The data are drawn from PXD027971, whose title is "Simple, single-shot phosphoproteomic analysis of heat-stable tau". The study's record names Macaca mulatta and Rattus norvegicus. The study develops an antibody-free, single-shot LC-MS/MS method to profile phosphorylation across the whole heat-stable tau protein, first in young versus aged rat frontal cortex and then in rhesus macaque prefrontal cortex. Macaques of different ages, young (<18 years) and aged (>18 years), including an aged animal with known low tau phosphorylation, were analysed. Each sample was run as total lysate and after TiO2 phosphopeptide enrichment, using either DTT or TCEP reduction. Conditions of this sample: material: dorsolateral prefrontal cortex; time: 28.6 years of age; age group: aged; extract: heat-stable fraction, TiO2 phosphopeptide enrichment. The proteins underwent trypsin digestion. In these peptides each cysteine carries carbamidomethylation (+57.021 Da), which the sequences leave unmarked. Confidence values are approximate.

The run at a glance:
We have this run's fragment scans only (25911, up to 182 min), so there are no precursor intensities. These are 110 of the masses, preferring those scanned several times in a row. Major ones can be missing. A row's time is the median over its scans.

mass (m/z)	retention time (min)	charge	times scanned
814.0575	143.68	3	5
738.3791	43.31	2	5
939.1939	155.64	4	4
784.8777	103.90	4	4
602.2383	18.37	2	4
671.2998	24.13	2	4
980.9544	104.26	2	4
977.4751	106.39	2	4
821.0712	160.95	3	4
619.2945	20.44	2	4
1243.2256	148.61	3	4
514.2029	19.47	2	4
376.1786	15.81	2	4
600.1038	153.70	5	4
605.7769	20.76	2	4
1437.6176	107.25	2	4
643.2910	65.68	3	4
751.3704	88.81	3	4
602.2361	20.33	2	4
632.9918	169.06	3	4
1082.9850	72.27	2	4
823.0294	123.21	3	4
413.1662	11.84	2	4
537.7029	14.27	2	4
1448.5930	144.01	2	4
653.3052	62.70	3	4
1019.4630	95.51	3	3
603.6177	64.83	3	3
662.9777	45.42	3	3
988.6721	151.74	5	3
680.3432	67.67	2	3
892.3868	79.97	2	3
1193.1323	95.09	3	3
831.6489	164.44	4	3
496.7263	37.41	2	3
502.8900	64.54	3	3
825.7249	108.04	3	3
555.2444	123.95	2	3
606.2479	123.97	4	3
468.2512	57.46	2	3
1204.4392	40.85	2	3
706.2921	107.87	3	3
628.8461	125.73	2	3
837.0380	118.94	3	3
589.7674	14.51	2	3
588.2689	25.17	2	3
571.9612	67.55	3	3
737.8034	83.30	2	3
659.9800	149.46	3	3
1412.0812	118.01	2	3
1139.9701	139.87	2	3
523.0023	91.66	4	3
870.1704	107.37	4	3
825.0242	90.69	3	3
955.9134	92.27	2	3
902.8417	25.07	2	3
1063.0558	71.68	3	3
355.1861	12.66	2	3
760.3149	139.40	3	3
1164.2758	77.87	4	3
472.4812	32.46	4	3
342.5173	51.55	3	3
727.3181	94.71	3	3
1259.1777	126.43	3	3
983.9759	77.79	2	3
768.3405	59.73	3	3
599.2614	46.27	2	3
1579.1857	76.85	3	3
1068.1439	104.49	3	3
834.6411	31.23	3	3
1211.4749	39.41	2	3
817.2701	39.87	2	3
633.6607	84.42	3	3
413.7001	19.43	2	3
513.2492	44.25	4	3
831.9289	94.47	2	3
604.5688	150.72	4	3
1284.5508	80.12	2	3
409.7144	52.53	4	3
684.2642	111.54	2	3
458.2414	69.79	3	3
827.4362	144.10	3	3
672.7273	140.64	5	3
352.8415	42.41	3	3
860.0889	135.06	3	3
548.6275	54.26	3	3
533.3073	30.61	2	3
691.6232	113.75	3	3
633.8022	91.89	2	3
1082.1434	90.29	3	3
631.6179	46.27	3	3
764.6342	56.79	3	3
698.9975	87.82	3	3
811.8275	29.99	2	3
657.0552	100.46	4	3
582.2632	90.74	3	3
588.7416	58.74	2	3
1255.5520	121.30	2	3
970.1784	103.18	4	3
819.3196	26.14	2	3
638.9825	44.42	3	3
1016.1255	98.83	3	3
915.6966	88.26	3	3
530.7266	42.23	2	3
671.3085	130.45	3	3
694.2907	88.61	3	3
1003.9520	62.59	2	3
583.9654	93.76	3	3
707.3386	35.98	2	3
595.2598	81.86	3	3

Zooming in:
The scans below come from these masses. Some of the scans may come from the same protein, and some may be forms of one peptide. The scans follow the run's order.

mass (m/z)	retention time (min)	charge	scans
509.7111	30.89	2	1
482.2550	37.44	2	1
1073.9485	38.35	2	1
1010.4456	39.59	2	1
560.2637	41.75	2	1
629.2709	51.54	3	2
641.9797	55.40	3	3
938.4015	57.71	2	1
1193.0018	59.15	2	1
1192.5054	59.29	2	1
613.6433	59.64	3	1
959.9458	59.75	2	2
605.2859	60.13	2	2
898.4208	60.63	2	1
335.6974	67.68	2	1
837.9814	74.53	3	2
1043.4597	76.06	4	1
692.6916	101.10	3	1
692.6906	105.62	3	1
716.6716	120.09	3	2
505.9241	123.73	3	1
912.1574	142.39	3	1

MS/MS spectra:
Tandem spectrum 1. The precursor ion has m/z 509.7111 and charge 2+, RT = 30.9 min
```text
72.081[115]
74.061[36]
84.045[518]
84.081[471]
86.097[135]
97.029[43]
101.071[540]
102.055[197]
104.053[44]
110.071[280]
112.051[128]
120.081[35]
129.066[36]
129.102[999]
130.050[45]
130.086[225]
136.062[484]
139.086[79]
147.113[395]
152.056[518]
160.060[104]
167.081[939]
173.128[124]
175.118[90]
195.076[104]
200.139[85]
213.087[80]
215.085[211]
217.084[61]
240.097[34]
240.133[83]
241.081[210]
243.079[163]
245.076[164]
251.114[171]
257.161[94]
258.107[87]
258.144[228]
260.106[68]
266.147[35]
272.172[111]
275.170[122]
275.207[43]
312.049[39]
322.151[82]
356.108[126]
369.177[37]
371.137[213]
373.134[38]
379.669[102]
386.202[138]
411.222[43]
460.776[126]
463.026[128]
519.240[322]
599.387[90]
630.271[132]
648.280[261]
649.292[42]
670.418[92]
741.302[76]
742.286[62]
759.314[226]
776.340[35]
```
Possible peptides:
#1 (pyro)-QMQEDEQK, 0.99
Marked peaks: 84.045 = a1, 84.081 = K-17 immonium, 101.071 = Q immonium, 102.055 = E immonium, 104.053 = M immonium, 129.102 = y1-18, 130.086 = y1-17, 147.113 = y1, 215.085 = a2, 243.079 = b2, 257.161 = y2-18, 258.144 = y2-17, 275.170 = y2, 371.137 = b3, 373.134 = internal QED, 379.669 = y6-18(2+), 386.202 = y3-18, 519.240 = y4, 630.271 = y5-18, 648.280 = y5, 759.314 = y6-17, 776.340 = y6

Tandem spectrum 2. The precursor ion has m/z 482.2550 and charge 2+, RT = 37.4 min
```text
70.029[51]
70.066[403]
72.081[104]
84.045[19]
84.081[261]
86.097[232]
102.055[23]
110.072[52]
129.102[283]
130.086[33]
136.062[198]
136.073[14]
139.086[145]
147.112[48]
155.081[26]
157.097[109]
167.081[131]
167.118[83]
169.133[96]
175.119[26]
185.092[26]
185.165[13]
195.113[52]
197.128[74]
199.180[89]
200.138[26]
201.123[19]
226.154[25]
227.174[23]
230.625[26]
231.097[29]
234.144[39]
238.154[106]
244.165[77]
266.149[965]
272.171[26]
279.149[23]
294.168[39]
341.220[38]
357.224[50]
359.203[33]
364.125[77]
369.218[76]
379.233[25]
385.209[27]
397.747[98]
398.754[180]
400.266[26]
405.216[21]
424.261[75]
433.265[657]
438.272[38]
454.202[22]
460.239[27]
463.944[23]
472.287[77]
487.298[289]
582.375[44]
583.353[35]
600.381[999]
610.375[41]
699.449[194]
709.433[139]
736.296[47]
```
Possible peptides:
#1 S(ph)PVISRPK, 0.99
Marked peaks: 70.066 = P immonium, 72.081 = V immonium, 84.081 = K-17 immonium, 86.097 = L/I immonium, 129.102 = y1-18, 130.086 = y1-17, 147.112 = y1, 167.081 = b2-98, 169.133 = internal PV-28, 197.128 = internal PV, 201.123 = internal IS, 226.154 = y2-18, 244.165 = y2, 266.149 = b3-98, 341.220 = y6-18(2+), 357.224 = internal ISR, 364.125 = b3, 379.233 = b4-98, 398.754 = y7(2+), 400.266 = y3, 433.265 = parent-98(2+), 487.298 = y4, 582.375 = y5-18, 583.353 = y5-17, 600.381 = y5, 699.449 = y6

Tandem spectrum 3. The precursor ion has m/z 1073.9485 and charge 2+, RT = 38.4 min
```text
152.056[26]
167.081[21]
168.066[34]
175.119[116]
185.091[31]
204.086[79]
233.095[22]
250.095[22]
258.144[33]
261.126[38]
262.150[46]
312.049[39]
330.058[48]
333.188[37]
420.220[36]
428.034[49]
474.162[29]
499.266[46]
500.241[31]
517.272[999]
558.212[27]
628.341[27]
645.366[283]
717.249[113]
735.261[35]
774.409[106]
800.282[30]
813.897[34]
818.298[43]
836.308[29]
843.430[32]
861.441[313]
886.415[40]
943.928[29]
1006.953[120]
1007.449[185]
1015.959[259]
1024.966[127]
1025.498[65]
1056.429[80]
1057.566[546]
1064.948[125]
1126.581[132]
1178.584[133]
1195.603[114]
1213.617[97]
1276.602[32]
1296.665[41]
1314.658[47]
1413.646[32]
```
Possible peptides:
#1 EMSGSNETSS(ph)PVSEKPSASR, 0.98
Marked peaks: 167.081 = internal PS-18, 175.119 = y1, 185.091 = internal PS, 233.095 = a2, 258.144 = internal EK, 262.150 = y2, 333.188 = y3, 420.220 = y4, 474.162 = b5-18, 499.266 = y5-18, 500.241 = y5-17, 517.272 = y5, 628.341 = y6-17, 645.366 = y6, 717.249 = b7-18, 735.261 = b7, 774.409 = y7, 818.298 = b8-18, 836.308 = b8, 843.430 = y8-18, 861.441 = y8, 1024.966 = parent-98(2+), 1057.566 = y10, 1064.948 = parent-18(2+), 1126.581 = y11-98, 1213.617 = y12-98, 1314.658 = y13-98

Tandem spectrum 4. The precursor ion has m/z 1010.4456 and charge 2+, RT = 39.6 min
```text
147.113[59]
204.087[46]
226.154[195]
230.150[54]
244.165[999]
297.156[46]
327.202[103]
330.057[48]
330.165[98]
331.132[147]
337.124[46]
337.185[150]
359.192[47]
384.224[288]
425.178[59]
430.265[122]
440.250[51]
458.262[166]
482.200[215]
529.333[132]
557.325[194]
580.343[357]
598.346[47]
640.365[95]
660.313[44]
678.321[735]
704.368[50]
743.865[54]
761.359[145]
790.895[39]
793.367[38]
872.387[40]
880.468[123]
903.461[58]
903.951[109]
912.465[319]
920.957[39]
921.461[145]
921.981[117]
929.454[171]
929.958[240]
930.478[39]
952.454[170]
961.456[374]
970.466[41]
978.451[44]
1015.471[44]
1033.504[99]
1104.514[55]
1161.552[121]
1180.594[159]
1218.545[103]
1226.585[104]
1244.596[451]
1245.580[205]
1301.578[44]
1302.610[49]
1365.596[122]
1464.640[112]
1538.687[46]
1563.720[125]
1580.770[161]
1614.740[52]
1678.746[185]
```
Possible peptides:
#1 KTEVVM(ox)NSQQT(ph)PVGT(ph)PK, 0.99
Marked peaks: 147.113 = y1, 226.154 = y2-18, 230.150 = b2, 244.165 = y2, 327.202 = y3-98, 330.165 = internal TEV, 359.192 = b3, 384.224 = y4-98, 425.178 = y3, 430.265 = a4, 440.250 = b4-18, 458.262 = b4, 482.200 = y4, 529.333 = a5, 557.325 = b5, 580.343 = y6-98, 640.365 = b6-64, 660.313 = y6-18, 678.321 = y6, 704.368 = b6, 761.359 = y7-98, 961.456 = parent-98(2+), 978.451 = parent-64(2+), 1033.504 = b9, 1104.514 = y10-98, 1161.552 = b10, 1218.545 = y11-98, 1244.596 = b11-98, 1365.596 = y12-98, 1464.640 = y13-98, 1538.687 = b13, 1563.720 = y14-98, 1678.746 = b15-98

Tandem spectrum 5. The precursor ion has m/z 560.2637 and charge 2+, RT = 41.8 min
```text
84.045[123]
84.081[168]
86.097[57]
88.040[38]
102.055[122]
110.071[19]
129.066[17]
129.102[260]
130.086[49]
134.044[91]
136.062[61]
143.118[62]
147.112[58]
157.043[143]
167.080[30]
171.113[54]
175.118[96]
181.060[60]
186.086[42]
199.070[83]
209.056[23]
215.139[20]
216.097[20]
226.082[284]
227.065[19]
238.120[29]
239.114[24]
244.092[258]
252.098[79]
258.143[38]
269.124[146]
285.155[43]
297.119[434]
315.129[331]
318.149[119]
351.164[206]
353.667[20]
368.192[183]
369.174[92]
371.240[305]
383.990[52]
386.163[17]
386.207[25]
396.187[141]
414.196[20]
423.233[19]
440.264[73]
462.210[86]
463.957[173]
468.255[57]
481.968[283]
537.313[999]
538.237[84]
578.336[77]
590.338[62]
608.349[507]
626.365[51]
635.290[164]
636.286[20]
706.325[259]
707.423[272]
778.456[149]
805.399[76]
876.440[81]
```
Possible peptides:
#1 ENAVAPS(ph)PVR, 0.99
Marked peaks: 84.045 = E-18 immonium, 102.055 = a1, 143.118 = internal AV-28, 171.113 = internal AV, 175.118 = y1, 186.086 = internal NA, 216.097 = a2, 226.082 = b2-18, 227.065 = b2-17, 244.092 = b2, 285.155 = internal NAV, 297.119 = b3-18, 315.129 = b3, 318.149 = y5(2+), 353.667 = y6(2+), 371.240 = y3, 396.187 = b4-18, 414.196 = b4, 440.264 = y4-98, 537.313 = y5-98, 538.237 = y4, 608.349 = y6-98, 635.290 = y5, 706.325 = y6, 707.423 = y7-98, 778.456 = y8-98, 805.399 = y7, 876.440 = y8

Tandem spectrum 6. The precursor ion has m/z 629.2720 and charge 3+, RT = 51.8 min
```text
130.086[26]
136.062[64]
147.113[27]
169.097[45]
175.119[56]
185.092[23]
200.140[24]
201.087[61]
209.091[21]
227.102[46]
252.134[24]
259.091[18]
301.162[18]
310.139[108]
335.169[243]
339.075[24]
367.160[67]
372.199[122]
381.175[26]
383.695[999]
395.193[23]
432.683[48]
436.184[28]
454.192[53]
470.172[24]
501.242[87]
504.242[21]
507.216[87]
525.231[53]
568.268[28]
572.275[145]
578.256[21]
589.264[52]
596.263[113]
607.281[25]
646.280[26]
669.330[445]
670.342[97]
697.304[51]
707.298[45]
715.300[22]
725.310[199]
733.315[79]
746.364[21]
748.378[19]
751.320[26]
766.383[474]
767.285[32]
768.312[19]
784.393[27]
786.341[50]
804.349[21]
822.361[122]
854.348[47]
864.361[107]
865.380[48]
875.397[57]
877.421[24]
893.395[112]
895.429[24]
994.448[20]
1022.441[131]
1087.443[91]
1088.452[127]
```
Possible peptides:
#1 EPAPPN(deam)GSAAEPPAEAGS(ph)R, 0.90
Marked peaks: 169.097 = internal PA, 175.119 = y1, 201.087 = internal AE, 209.091 = b2-18, 227.102 = b2, 301.162 = y3-98, 310.139 = internal PPN(deam), 335.169 = y7-98(2+), 367.160 = internal PPN(deam)G, 372.199 = y4-98, 381.175 = internal APPN(deam), 383.695 = y8-98(2+), 395.193 = b4, 432.683 = y8(2+), 454.192 = internal PPN(deam)GS, 470.172 = y4, 501.242 = y5-98, 525.231 = internal PPN(deam)GSA, 572.275 = y6-98, 589.264 = b6-18, 646.280 = b7-18, 669.330 = y7-98, 733.315 = b8-18, 751.320 = b8, 766.383 = y8-98, 804.349 = b9-18, 822.361 = b9, 864.361 = y8, 875.397 = b10-18, 893.395 = b10, 895.429 = y9-98, 994.448 = a11, 1022.441 = b11

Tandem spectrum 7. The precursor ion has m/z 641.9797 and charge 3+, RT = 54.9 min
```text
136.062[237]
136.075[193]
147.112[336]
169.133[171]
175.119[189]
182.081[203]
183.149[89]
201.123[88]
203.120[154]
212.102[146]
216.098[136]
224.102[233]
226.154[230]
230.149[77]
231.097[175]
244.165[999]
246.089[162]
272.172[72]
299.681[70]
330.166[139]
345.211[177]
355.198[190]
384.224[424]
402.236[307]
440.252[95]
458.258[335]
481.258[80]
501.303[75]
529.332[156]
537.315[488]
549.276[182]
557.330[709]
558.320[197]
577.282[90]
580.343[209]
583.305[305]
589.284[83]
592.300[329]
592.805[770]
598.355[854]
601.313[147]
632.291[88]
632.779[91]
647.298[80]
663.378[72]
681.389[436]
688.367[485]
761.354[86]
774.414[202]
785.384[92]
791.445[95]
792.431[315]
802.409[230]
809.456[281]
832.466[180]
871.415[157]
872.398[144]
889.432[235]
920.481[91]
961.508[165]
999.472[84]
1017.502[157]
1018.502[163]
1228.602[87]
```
Relative to scan 4, the neutral mass is about 95.96 Da lighter. Shared peaks include that scan's b2, b4, b5, y1 and y2.
Possible peptides:
#1 KTEVVMNSQQT(ph)PVGTPK, 0.99
Marked peaks: 147.112 = y1, 216.098 = internal SQ, 226.154 = y2-18, 230.149 = b2, 231.097 = internal TE, 244.165 = y2, 246.089 = internal MN, 299.681 = y6(2+), 330.166 = internal TEV, 345.211 = y3, 355.198 = internal PVGT, 384.224 = y4-18, 402.236 = y4, 440.252 = b4-18, 458.258 = b4, 501.303 = y5, 529.332 = a5, 557.330 = b5, 580.343 = y6-18, 598.355 = y6, 681.389 = y7-98, 688.367 = b6, 761.354 = y7-18, 774.414 = a7, 785.384 = b7-17, 802.409 = b7, 809.456 = y8-98, 889.432 = b8, 1017.502 = b9, 1018.502 = b9+i, 1228.602 = b11-98

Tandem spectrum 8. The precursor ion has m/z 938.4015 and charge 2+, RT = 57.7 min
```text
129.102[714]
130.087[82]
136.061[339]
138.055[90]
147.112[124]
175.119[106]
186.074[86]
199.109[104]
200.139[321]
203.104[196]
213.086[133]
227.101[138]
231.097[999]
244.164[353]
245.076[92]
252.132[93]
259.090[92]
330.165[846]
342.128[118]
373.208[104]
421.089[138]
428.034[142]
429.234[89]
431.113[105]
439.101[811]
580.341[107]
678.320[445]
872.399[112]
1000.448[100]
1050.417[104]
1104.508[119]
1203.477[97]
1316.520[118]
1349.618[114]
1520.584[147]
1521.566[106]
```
Relative to scan 4, this peptide measures about 144.09 Da lighter. The peaks in common include scan 4's y1, y2 and y6.
Possible peptides:
#1 TEVVMNS(ph)QQTPVGT(ph)PK, 0.55
#2 TEVVMNSQQT(ph)PVGT(ph)PK, 0.40
Positional isomers that this scan does not fully resolve.
Marked peaks, assuming the first: 129.102 = y1-18, 130.087 = y1-17, 147.112 = y1, 199.109 = internal TP, 203.104 = a2, 213.086 = b2-18, 231.097 = b2, 244.164 = y2, 330.165 = b3, 429.234 = b4, 580.341 = y6-98, 678.320 = y6, 1104.508 = y10-98, 1316.520 = y11

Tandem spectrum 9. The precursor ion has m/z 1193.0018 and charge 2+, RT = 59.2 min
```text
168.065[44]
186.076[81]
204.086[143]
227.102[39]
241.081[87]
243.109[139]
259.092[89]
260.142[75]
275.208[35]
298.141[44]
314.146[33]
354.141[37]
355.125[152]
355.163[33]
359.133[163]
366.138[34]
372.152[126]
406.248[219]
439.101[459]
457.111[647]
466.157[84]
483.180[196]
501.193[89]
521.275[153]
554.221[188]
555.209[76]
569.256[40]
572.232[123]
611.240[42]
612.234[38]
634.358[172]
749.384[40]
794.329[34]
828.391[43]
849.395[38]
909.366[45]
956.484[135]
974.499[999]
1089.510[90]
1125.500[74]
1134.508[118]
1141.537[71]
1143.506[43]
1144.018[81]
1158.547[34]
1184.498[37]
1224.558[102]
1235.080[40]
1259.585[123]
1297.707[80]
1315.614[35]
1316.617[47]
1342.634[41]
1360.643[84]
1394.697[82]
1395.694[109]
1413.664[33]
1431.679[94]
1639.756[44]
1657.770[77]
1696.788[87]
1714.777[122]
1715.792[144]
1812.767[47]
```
Possible peptides:
#1 EENQAGPEATTS(ph)DPQDLDMKK at M+1, 0.85
#2 EENQAGPEATT(ph)SDPQDLDMKK at M+1, 0.10
Positional isomers that this scan does not fully resolve.
Marked peaks, assuming the first: 227.102 = internal PE, 241.081 = b2-18, 243.109 = internal NQ, 259.092 = b2, 260.142 = internal MK, 275.208 = y2, 298.141 = internal PEA, 314.146 = internal NQA, 354.141 = internal ENQ-18, 355.125 = b3-18, 355.163 = internal AGPE, 372.152 = internal ENQ, 406.248 = y3, 483.180 = b4-18, 501.193 = b4, 521.275 = y4, 554.221 = b5-18, 555.209 = b5-17, 569.256 = internal PQDLD, 572.232 = b5, 611.240 = b6-18, 634.358 = y5, 749.384 = y6, 909.366 = b9-17, 956.484 = y8-18, 974.499 = y8, 1143.506 = parent-98(2+), 1144.018 = parent-98(2+)+i, 1158.547 = y10-98, 1259.585 = y11-98, 1360.643 = y12-98, 1431.679 = y13-98, 1657.770 = y15-98, 1812.767 = y16

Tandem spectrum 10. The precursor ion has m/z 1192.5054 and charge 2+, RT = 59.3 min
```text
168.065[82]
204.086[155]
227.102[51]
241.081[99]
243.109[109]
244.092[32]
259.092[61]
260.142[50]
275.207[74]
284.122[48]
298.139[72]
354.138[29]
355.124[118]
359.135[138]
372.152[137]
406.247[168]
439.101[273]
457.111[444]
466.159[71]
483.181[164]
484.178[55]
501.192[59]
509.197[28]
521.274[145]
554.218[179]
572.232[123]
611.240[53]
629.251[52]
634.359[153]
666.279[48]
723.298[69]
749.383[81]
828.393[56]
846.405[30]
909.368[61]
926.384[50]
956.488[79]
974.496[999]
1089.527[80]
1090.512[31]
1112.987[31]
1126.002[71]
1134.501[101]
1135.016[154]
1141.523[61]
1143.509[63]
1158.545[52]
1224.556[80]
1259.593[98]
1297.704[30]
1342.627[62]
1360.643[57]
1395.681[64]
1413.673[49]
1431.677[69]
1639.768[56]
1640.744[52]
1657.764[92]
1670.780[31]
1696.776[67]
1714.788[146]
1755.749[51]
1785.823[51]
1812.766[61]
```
Possible peptides:
#1 EENQAGPEATTS(ph)DPQDLDMKK, 0.85
#2 EENQAGPEATT(ph)SDPQDLDMKK, 0.10
Positional isomers that this scan does not fully resolve.
Marked peaks, assuming the first: 227.102 = internal PE, 241.081 = b2-18, 243.109 = internal NQ, 244.092 = internal EN, 259.092 = b2, 260.142 = internal MK, 275.207 = y2, 284.122 = internal GPE, 298.139 = internal PEA, 354.138 = internal ENQ-18, 355.124 = b3-18, 372.152 = internal ENQ, 406.247 = y3, 483.181 = b4-18, 501.192 = b4, 521.274 = y4, 554.218 = b5-18, 572.232 = b5, 611.240 = b6-18, 629.251 = b6, 634.359 = y5, 749.383 = y6, 926.384 = b9, 956.488 = y8-18, 974.496 = y8, 1089.527 = y9, 1143.509 = parent-98(2+), 1158.545 = y10-98, 1259.593 = y11-98, 1360.643 = y12-98, 1431.677 = y13-98, 1657.764 = y15-98, 1714.788 = y16-98, 1755.749 = y15, 1785.823 = y17-98, 1812.766 = y16

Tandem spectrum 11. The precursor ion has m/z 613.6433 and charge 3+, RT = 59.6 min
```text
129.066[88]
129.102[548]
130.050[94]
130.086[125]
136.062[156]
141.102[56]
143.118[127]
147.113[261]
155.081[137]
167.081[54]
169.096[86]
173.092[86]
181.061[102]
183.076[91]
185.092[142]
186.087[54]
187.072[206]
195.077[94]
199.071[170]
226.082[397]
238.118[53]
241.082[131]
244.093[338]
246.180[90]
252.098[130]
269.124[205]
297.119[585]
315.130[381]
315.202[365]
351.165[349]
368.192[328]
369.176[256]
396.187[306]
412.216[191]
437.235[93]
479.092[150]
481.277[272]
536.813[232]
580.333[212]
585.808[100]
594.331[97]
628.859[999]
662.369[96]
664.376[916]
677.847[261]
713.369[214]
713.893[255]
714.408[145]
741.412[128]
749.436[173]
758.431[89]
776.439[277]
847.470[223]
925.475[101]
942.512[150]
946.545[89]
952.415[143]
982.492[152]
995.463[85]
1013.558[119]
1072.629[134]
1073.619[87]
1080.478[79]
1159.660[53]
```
Relative to scan 5, this peptide measures about 719.40 Da heavier. Shared peaks include scan 5's b2 and b3. Shifted by that mass, divided by the ion's charge: scan 5's y5(2+) to 677.847 (y13(2+) here), y6(2+) to 713.369 (y14(2+) here).
Possible peptides:
#1 ENAVAPSPVRAPAPS(ph)PAK, 0.99
Marked peaks: 129.102 = y1-18, 130.086 = y1-17, 141.102 = internal AP-28, 147.113 = y1, 167.081 = internal PS-18, 169.096 = internal AP, 185.092 = internal PS, 186.087 = internal NA, 226.082 = b2-18, 244.093 = b2, 297.119 = b3-18, 315.130 = b3, 315.202 = y3, 396.187 = b4-18, 481.277 = y5-98, 536.813 = y11-98(2+), 580.333 = y12-98(2+), 585.808 = y11(2+), 628.859 = y13-98(2+), 664.376 = y14-98(2+), 677.847 = y13(2+), 713.369 = y14(2+), 749.436 = y16-98(2+), 1072.629 = y11-98, 1159.660 = y12-98

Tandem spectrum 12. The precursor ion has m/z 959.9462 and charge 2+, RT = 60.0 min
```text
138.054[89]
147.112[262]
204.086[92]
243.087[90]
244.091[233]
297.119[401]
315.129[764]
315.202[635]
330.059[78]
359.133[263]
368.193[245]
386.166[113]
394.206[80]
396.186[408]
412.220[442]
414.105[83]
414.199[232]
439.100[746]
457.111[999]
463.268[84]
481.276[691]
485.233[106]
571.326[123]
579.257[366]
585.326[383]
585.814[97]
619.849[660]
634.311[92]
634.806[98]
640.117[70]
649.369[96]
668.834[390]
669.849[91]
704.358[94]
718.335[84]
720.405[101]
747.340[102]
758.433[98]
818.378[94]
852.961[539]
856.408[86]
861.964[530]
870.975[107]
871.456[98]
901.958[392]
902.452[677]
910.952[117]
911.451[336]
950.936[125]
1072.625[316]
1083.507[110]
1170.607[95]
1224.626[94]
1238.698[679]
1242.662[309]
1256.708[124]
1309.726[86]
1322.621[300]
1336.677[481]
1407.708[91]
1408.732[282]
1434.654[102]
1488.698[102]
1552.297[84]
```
Against scan 11, this peptide measures about 79.97 Da heavier. Recurring here: that scan's b2, b3, y1, y3 and y11(2+).
Possible peptides:
#1 ENAVAPS(ph)PVRAPAPS(ph)PAK, 0.99
Marked peaks: 147.112 = y1, 244.091 = b2, 297.119 = b3-18, 315.129 = b3, 315.202 = y3, 396.186 = b4-18, 414.199 = b4, 481.276 = y5-98, 485.233 = b5, 579.257 = y5, 585.814 = y11(2+), 649.369 = y7-98, 668.834 = y13-98(2+), 704.358 = y14-98(2+), 720.405 = y8-98, 747.340 = y7, 818.378 = y8, 910.952 = parent-98(2+), 950.936 = parent-18(2+), 1072.625 = y11-98, 1083.507 = b10-18, 1170.607 = y11, 1242.662 = b13-98, 1322.621 = b13-18, 1336.677 = y13-98, 1407.708 = y14-98, 1434.654 = y13

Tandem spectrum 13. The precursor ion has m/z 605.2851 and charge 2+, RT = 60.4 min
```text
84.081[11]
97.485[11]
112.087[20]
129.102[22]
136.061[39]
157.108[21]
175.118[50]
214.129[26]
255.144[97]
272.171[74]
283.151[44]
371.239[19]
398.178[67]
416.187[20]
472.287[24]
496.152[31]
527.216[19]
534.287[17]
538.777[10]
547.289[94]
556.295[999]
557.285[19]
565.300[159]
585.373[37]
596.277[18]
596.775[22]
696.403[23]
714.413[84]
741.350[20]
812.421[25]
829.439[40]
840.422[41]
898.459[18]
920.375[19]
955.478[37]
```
Possible peptides:
#1 RGS(ph)DELTVPR, 0.99
Marked peaks: 112.087 = R-17 immonium, 157.108 = y1-18, 175.118 = y1, 214.129 = b2, 255.144 = y2-17, 272.171 = y2, 283.151 = b3-98, 371.239 = y3, 398.178 = b4-98, 472.287 = y4, 496.152 = b4, 527.216 = b5-98, 556.295 = parent-98(2+), 585.373 = y5, 596.277 = parent-18(2+), 596.775 = parent-17(2+), 696.403 = y6-18, 714.413 = y6, 741.350 = b7-98, 829.439 = y7, 840.422 = b8-98, 898.459 = y8-98, 955.478 = y9-98

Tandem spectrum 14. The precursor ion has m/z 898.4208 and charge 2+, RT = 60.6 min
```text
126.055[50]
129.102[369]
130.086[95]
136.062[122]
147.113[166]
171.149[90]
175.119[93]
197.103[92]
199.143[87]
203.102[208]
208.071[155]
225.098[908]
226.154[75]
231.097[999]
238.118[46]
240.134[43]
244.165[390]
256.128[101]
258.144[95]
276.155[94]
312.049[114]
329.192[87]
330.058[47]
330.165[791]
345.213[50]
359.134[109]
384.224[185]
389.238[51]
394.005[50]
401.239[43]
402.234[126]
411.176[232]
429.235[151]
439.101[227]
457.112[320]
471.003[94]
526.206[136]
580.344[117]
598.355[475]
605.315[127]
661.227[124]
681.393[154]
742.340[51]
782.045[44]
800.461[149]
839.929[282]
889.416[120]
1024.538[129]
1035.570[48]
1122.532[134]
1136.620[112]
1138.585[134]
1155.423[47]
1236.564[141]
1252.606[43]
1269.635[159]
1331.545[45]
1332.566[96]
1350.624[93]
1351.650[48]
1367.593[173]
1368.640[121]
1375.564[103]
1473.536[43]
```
Relative to scan 7, the neutral mass is about 128.09 Da lighter. Shared peaks include scan 7's y1, y2, y3, y4 and y6. Moved by the same mass: scan 7's b4 to 330.165 (b3 here), b5 to 429.235 (b4 here).
Possible peptides:
#1 TEVVMNSQQT(ph)PVGTPK, 0.99
Marked peaks: 129.102 = y1-18, 130.086 = y1-17, 147.113 = y1, 171.149 = internal VV-28, 199.143 = internal VV, 203.102 = a2, 226.154 = y2-18, 231.097 = b2, 238.118 = internal GTP-18, 240.134 = internal VGT-18, 244.165 = y2, 256.128 = internal GTP, 258.144 = internal VGT, 330.165 = b3, 345.213 = y3, 384.224 = y4-18, 401.239 = a4, 402.234 = y4, 429.235 = b4, 580.344 = y6-18, 598.355 = y6, 681.393 = y7-98, 1024.538 = y10-98, 1138.585 = y11-98, 1236.564 = y11, 1367.593 = y12

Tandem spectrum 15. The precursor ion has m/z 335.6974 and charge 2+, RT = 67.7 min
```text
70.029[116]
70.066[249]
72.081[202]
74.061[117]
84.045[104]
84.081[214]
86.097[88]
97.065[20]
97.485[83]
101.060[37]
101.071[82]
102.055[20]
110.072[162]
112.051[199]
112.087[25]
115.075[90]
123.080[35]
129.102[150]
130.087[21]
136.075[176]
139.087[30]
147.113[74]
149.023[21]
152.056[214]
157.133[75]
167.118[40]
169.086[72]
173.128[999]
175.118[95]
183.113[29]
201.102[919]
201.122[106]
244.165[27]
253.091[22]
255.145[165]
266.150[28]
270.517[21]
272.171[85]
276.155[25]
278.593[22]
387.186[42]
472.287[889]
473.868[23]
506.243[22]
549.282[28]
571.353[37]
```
Possible peptides: no peptide assigned

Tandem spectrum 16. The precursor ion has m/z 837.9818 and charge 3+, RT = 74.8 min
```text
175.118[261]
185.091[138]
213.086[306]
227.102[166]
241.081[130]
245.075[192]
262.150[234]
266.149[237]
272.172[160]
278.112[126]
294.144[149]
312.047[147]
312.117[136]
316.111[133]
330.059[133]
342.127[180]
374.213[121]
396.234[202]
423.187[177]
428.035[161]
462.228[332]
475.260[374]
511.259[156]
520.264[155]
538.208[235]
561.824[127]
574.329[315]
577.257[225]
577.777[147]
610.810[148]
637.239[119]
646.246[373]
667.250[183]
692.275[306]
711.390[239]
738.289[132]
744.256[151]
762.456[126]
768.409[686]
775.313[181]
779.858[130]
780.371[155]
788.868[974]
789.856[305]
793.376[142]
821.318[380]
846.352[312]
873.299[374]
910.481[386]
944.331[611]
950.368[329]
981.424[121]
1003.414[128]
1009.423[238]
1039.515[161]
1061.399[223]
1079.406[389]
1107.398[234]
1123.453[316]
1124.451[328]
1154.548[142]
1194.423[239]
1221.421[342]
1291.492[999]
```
Possible peptides: no reliable match

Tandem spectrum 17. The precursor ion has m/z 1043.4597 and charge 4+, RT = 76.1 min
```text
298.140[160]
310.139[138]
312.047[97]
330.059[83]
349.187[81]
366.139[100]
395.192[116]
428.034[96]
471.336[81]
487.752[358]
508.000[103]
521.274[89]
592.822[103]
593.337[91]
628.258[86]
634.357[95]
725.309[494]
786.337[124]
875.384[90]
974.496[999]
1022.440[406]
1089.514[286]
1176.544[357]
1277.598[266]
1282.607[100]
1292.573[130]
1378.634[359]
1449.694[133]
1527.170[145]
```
Relative to scan 10, this peptide measures about 1786.81 Da heavier. Recurring here: scan 10's y4, y5, y8 and y9.
Possible peptides:
#1 EPAPPN(deam)GS(ph)AAEPPAEAGSREENQAGPEATTSDPQDLDMKK, 0.55
#2 EPAPPNGSAAEPPAEAGS(ph)REENQAGPEATTSDPQDLDMKK at M+1, 0.15
#3 EPAPPNGS(ph)AAEPPAEAGSREENQAGPEATTSDPQDLDMKK at M+1, 0.15
Marked peaks, assuming the first: 298.140 = b3, 310.139 = internal PPN(deam), 395.192 = b4, 487.752 = y8(2+), 521.274 = y4, 634.357 = y5, 875.384 = b10-98, 974.496 = y8, 1089.514 = y9, 1176.544 = y10, 1277.598 = y11, 1378.634 = y12, 1449.694 = y13

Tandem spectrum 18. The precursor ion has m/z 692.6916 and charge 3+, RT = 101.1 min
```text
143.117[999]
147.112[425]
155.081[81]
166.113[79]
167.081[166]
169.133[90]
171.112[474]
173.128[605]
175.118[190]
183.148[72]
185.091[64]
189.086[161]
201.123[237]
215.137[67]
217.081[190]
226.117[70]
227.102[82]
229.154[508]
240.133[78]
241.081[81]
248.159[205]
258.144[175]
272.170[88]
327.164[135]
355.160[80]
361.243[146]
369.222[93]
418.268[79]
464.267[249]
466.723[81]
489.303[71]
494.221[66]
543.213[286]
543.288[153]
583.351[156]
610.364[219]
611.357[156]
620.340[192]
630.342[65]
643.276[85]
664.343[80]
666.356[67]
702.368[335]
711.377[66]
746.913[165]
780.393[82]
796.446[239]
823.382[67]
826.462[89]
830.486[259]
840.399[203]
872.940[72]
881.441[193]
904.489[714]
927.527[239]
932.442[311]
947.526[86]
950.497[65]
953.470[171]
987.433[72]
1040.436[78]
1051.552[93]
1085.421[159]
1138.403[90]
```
Possible peptides:
#1 AVSEVARPAS(ph)TPPIMASAIK, 0.55
#2 AVSEVARPAST(ph)PPIMASAIK, 0.45
Positional isomers that this scan does not fully resolve.
Marked peaks, assuming the first: 143.117 = a2, 147.112 = y1, 171.112 = b2, 189.086 = internal SE-28, 201.123 = y4-17(2+), 217.081 = internal SE, 240.133 = b3-18, 258.144 = b3, 418.268 = y4, 464.267 = y9(2+), 489.303 = y5, 620.340 = y6, 746.913 = y15-98(2+), 796.446 = y16-98(2+), 830.486 = y8, 904.489 = y18-98(2+), 927.527 = y9, 950.497 = b10-98, 953.470 = y18(2+), 1051.552 = b11-98

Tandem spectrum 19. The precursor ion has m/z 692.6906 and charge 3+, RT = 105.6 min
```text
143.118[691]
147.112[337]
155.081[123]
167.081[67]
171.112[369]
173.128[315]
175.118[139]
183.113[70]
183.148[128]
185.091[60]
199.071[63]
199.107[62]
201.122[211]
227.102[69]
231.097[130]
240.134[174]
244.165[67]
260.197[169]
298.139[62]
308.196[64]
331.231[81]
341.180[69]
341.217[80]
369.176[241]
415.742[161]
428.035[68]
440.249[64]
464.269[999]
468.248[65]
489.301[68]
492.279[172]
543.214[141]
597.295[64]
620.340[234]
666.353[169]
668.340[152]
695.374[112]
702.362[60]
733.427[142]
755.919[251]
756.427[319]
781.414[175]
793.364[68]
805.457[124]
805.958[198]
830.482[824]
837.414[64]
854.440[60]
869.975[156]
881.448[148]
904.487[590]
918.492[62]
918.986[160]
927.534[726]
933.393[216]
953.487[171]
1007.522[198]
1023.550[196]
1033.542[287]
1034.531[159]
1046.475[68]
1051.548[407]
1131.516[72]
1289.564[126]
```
Possible peptides:
#1 AVS(ph)EVARPASTPPIMASAIK, 0.99
Marked peaks: 143.118 = a2, 147.112 = y1, 171.112 = b2, 199.107 = internal TP, 201.122 = y4-17(2+), 240.134 = b3-98, 260.197 = y2, 308.196 = internal PPI, 331.231 = y3, 369.176 = b4-98, 415.742 = y8(2+), 464.269 = y9(2+), 468.248 = b5-98, 489.301 = y5, 620.340 = y6, 695.374 = b7-98, 733.427 = y7, 755.919 = y15(2+), 756.427 = y15(2+)+i, 793.364 = b7, 805.457 = y16(2+), 805.958 = y16(2+)+i, 830.482 = y8, 869.975 = y17(2+), 904.487 = y18-98(2+), 927.534 = y9, 953.487 = y18(2+), 1051.548 = b11-98, 1131.516 = b11-18

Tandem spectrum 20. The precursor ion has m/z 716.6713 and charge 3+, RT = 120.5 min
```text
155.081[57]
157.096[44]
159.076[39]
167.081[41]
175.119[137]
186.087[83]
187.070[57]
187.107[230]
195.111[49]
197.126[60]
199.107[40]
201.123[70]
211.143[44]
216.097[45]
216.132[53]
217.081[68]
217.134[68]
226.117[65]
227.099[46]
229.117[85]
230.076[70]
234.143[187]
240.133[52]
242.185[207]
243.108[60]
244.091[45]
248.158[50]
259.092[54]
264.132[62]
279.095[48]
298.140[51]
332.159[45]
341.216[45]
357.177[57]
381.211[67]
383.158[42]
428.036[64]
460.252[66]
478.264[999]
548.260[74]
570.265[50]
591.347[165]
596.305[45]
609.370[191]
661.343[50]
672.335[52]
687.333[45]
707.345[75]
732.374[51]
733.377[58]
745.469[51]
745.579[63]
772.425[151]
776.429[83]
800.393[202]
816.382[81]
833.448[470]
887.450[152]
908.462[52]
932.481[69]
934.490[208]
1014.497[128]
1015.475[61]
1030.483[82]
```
Possible peptides:
#1 KLS(ph)LGQYDNDTGGQLPFSK, 0.99
Marked peaks: 159.076 = internal TG, 186.087 = internal GQ, 211.143 = internal LP, 216.097 = internal TGG, 216.132 = y2-18, 217.081 = internal DT, 230.076 = internal DN, 234.143 = y2, 242.185 = b2, 243.108 = internal GGQ, 279.095 = internal YD, 332.159 = internal PFS, 381.211 = y3, 460.252 = y4-18, 478.264 = y4, 591.347 = y5, 609.370 = b6-98, 707.345 = b6, 772.425 = b7-98, 776.429 = y7, 833.448 = y8, 887.450 = b8-98, 934.490 = y9

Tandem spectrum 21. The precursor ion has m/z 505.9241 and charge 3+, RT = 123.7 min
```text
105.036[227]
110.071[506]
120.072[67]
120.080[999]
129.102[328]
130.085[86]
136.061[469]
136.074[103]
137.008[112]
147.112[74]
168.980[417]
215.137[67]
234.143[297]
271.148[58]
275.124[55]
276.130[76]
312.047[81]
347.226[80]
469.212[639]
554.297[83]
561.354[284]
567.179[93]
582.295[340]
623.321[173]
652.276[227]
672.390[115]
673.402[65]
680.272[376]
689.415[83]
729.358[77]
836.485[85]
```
Possible peptides:
#1 RNS(ph)ELFQTLISK, 0.99
Marked peaks: 120.080 = F immonium, 129.102 = y1-18, 130.085 = y1-17, 147.112 = y1, 215.137 = internal TL, 234.143 = y2, 271.148 = b2, 276.130 = internal FQ, 347.226 = y3, 469.212 = b4-98, 561.354 = y5, 567.179 = b4, 582.295 = b5-98, 652.276 = a5, 672.390 = y6-17, 680.272 = b5, 689.415 = y6, 729.358 = b6-98, 836.485 = y7

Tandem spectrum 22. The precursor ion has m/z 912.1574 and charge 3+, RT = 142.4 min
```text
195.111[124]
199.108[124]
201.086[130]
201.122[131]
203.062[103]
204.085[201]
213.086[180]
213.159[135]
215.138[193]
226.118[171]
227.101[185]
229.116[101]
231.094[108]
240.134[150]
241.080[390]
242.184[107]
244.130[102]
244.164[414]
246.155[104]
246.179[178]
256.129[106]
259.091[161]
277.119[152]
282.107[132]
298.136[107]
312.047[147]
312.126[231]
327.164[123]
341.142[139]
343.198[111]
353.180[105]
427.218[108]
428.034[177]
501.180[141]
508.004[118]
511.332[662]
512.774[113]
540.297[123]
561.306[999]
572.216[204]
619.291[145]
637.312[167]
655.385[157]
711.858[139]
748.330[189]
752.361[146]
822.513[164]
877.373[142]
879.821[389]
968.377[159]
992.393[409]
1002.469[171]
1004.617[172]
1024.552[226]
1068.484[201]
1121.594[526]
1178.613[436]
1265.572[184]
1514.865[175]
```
Possible peptides:
#1 RQLIPTLLS(ph)PQDLGPPGGSAPGPTRK at M+1, 0.90
Marked peaks: 226.118 = internal APG, 256.129 = internal SAP, 341.142 = internal PQD, 353.180 = internal PGPT, 427.218 = y9-17(2+), 511.332 = b4, 512.774 = y11(2+), 561.306 = y12(2+), 655.385 = y6, 822.513 = b7, 1004.617 = b9-98, 1024.552 = y11, 1121.594 = y12, 1178.613 = y13, 1514.865 = b14-98

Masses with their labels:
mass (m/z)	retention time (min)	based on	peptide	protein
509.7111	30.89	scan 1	(pyro)-QMQEDEQK	PALM
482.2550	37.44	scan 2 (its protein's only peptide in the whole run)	S(ph)PVISRPK	ENAH (rests on one peptide)
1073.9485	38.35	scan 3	EMSGSNETSS(ph)PVSEKPSASR	SRCIN1
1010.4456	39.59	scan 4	KTEVVM(ox)NSQQT(ph)PVGT(ph)PK	PALM
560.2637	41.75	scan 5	ENAVAPS(ph)PVR	PALM
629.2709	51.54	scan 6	EPAPPN(deam)GSAAEPPAEAGS(ph)R	PALM
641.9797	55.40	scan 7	KTEVVMNSQQT(ph)PVGTPK	PALM
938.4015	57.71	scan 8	TEVVMNS(ph)QQTPVGT(ph)PK (site uncertain)	PALM
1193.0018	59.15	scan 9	EENQAGPEATTS(ph)DPQDLDMKK at M+1 (site uncertain)	PALM
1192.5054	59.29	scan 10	EENQAGPEATTS(ph)DPQDLDMKK (site uncertain)	PALM
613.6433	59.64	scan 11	ENAVAPSPVRAPAPS(ph)PAK	PALM
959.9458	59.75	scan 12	ENAVAPS(ph)PVRAPAPS(ph)PAK	PALM
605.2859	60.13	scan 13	RGS(ph)DELTVPR	SRCIN1
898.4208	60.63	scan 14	TEVVMNSQQT(ph)PVGTPK	PALM
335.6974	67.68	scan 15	no label	-
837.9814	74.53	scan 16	no label	-
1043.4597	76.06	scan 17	EPAPPN(deam)GS(ph)AAEPPAEAGSREENQAGPEATTSDPQDLDMKK (modification uncertain)	PALM
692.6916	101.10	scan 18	AVSEVARPAS(ph)TPPIMASAIK (site uncertain)	SRCIN1
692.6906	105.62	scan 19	AVS(ph)EVARPASTPPIMASAIK	SRCIN1
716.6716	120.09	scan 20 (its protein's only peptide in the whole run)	KLS(ph)LGQYDNDTGGQLPFSK	TNS3 (rests on one peptide)
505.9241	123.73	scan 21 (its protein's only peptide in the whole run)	RNS(ph)ELFQTLISK	BTB/POZ domain-containing protein KCTD8 (G7MSU3) (rests on one peptide)
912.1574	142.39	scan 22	RQLIPTLLS(ph)PQDLGPPGGSAPGPTRK at M+1	SRCIN1

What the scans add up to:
- Scans 1, 4, 5, 6, 7, 8, 9, 10, 11, 12, 14 and 17: 8 peptides of Paralemmin-1 (PALM, A0A1D5QN16). These scans cover residues 73-80, 110-127, 131-147 and 339-378 of its 387 residues.
- Scans 3, 13, 18, 19 and 22: 4 peptides of SRC kinase signaling inhibitor 1 (SRCIN1, F7AKD9). These scans cover residues 1075-1084, 1148-1167, 1196-1221 and 1496-1515 of its 1533 residues.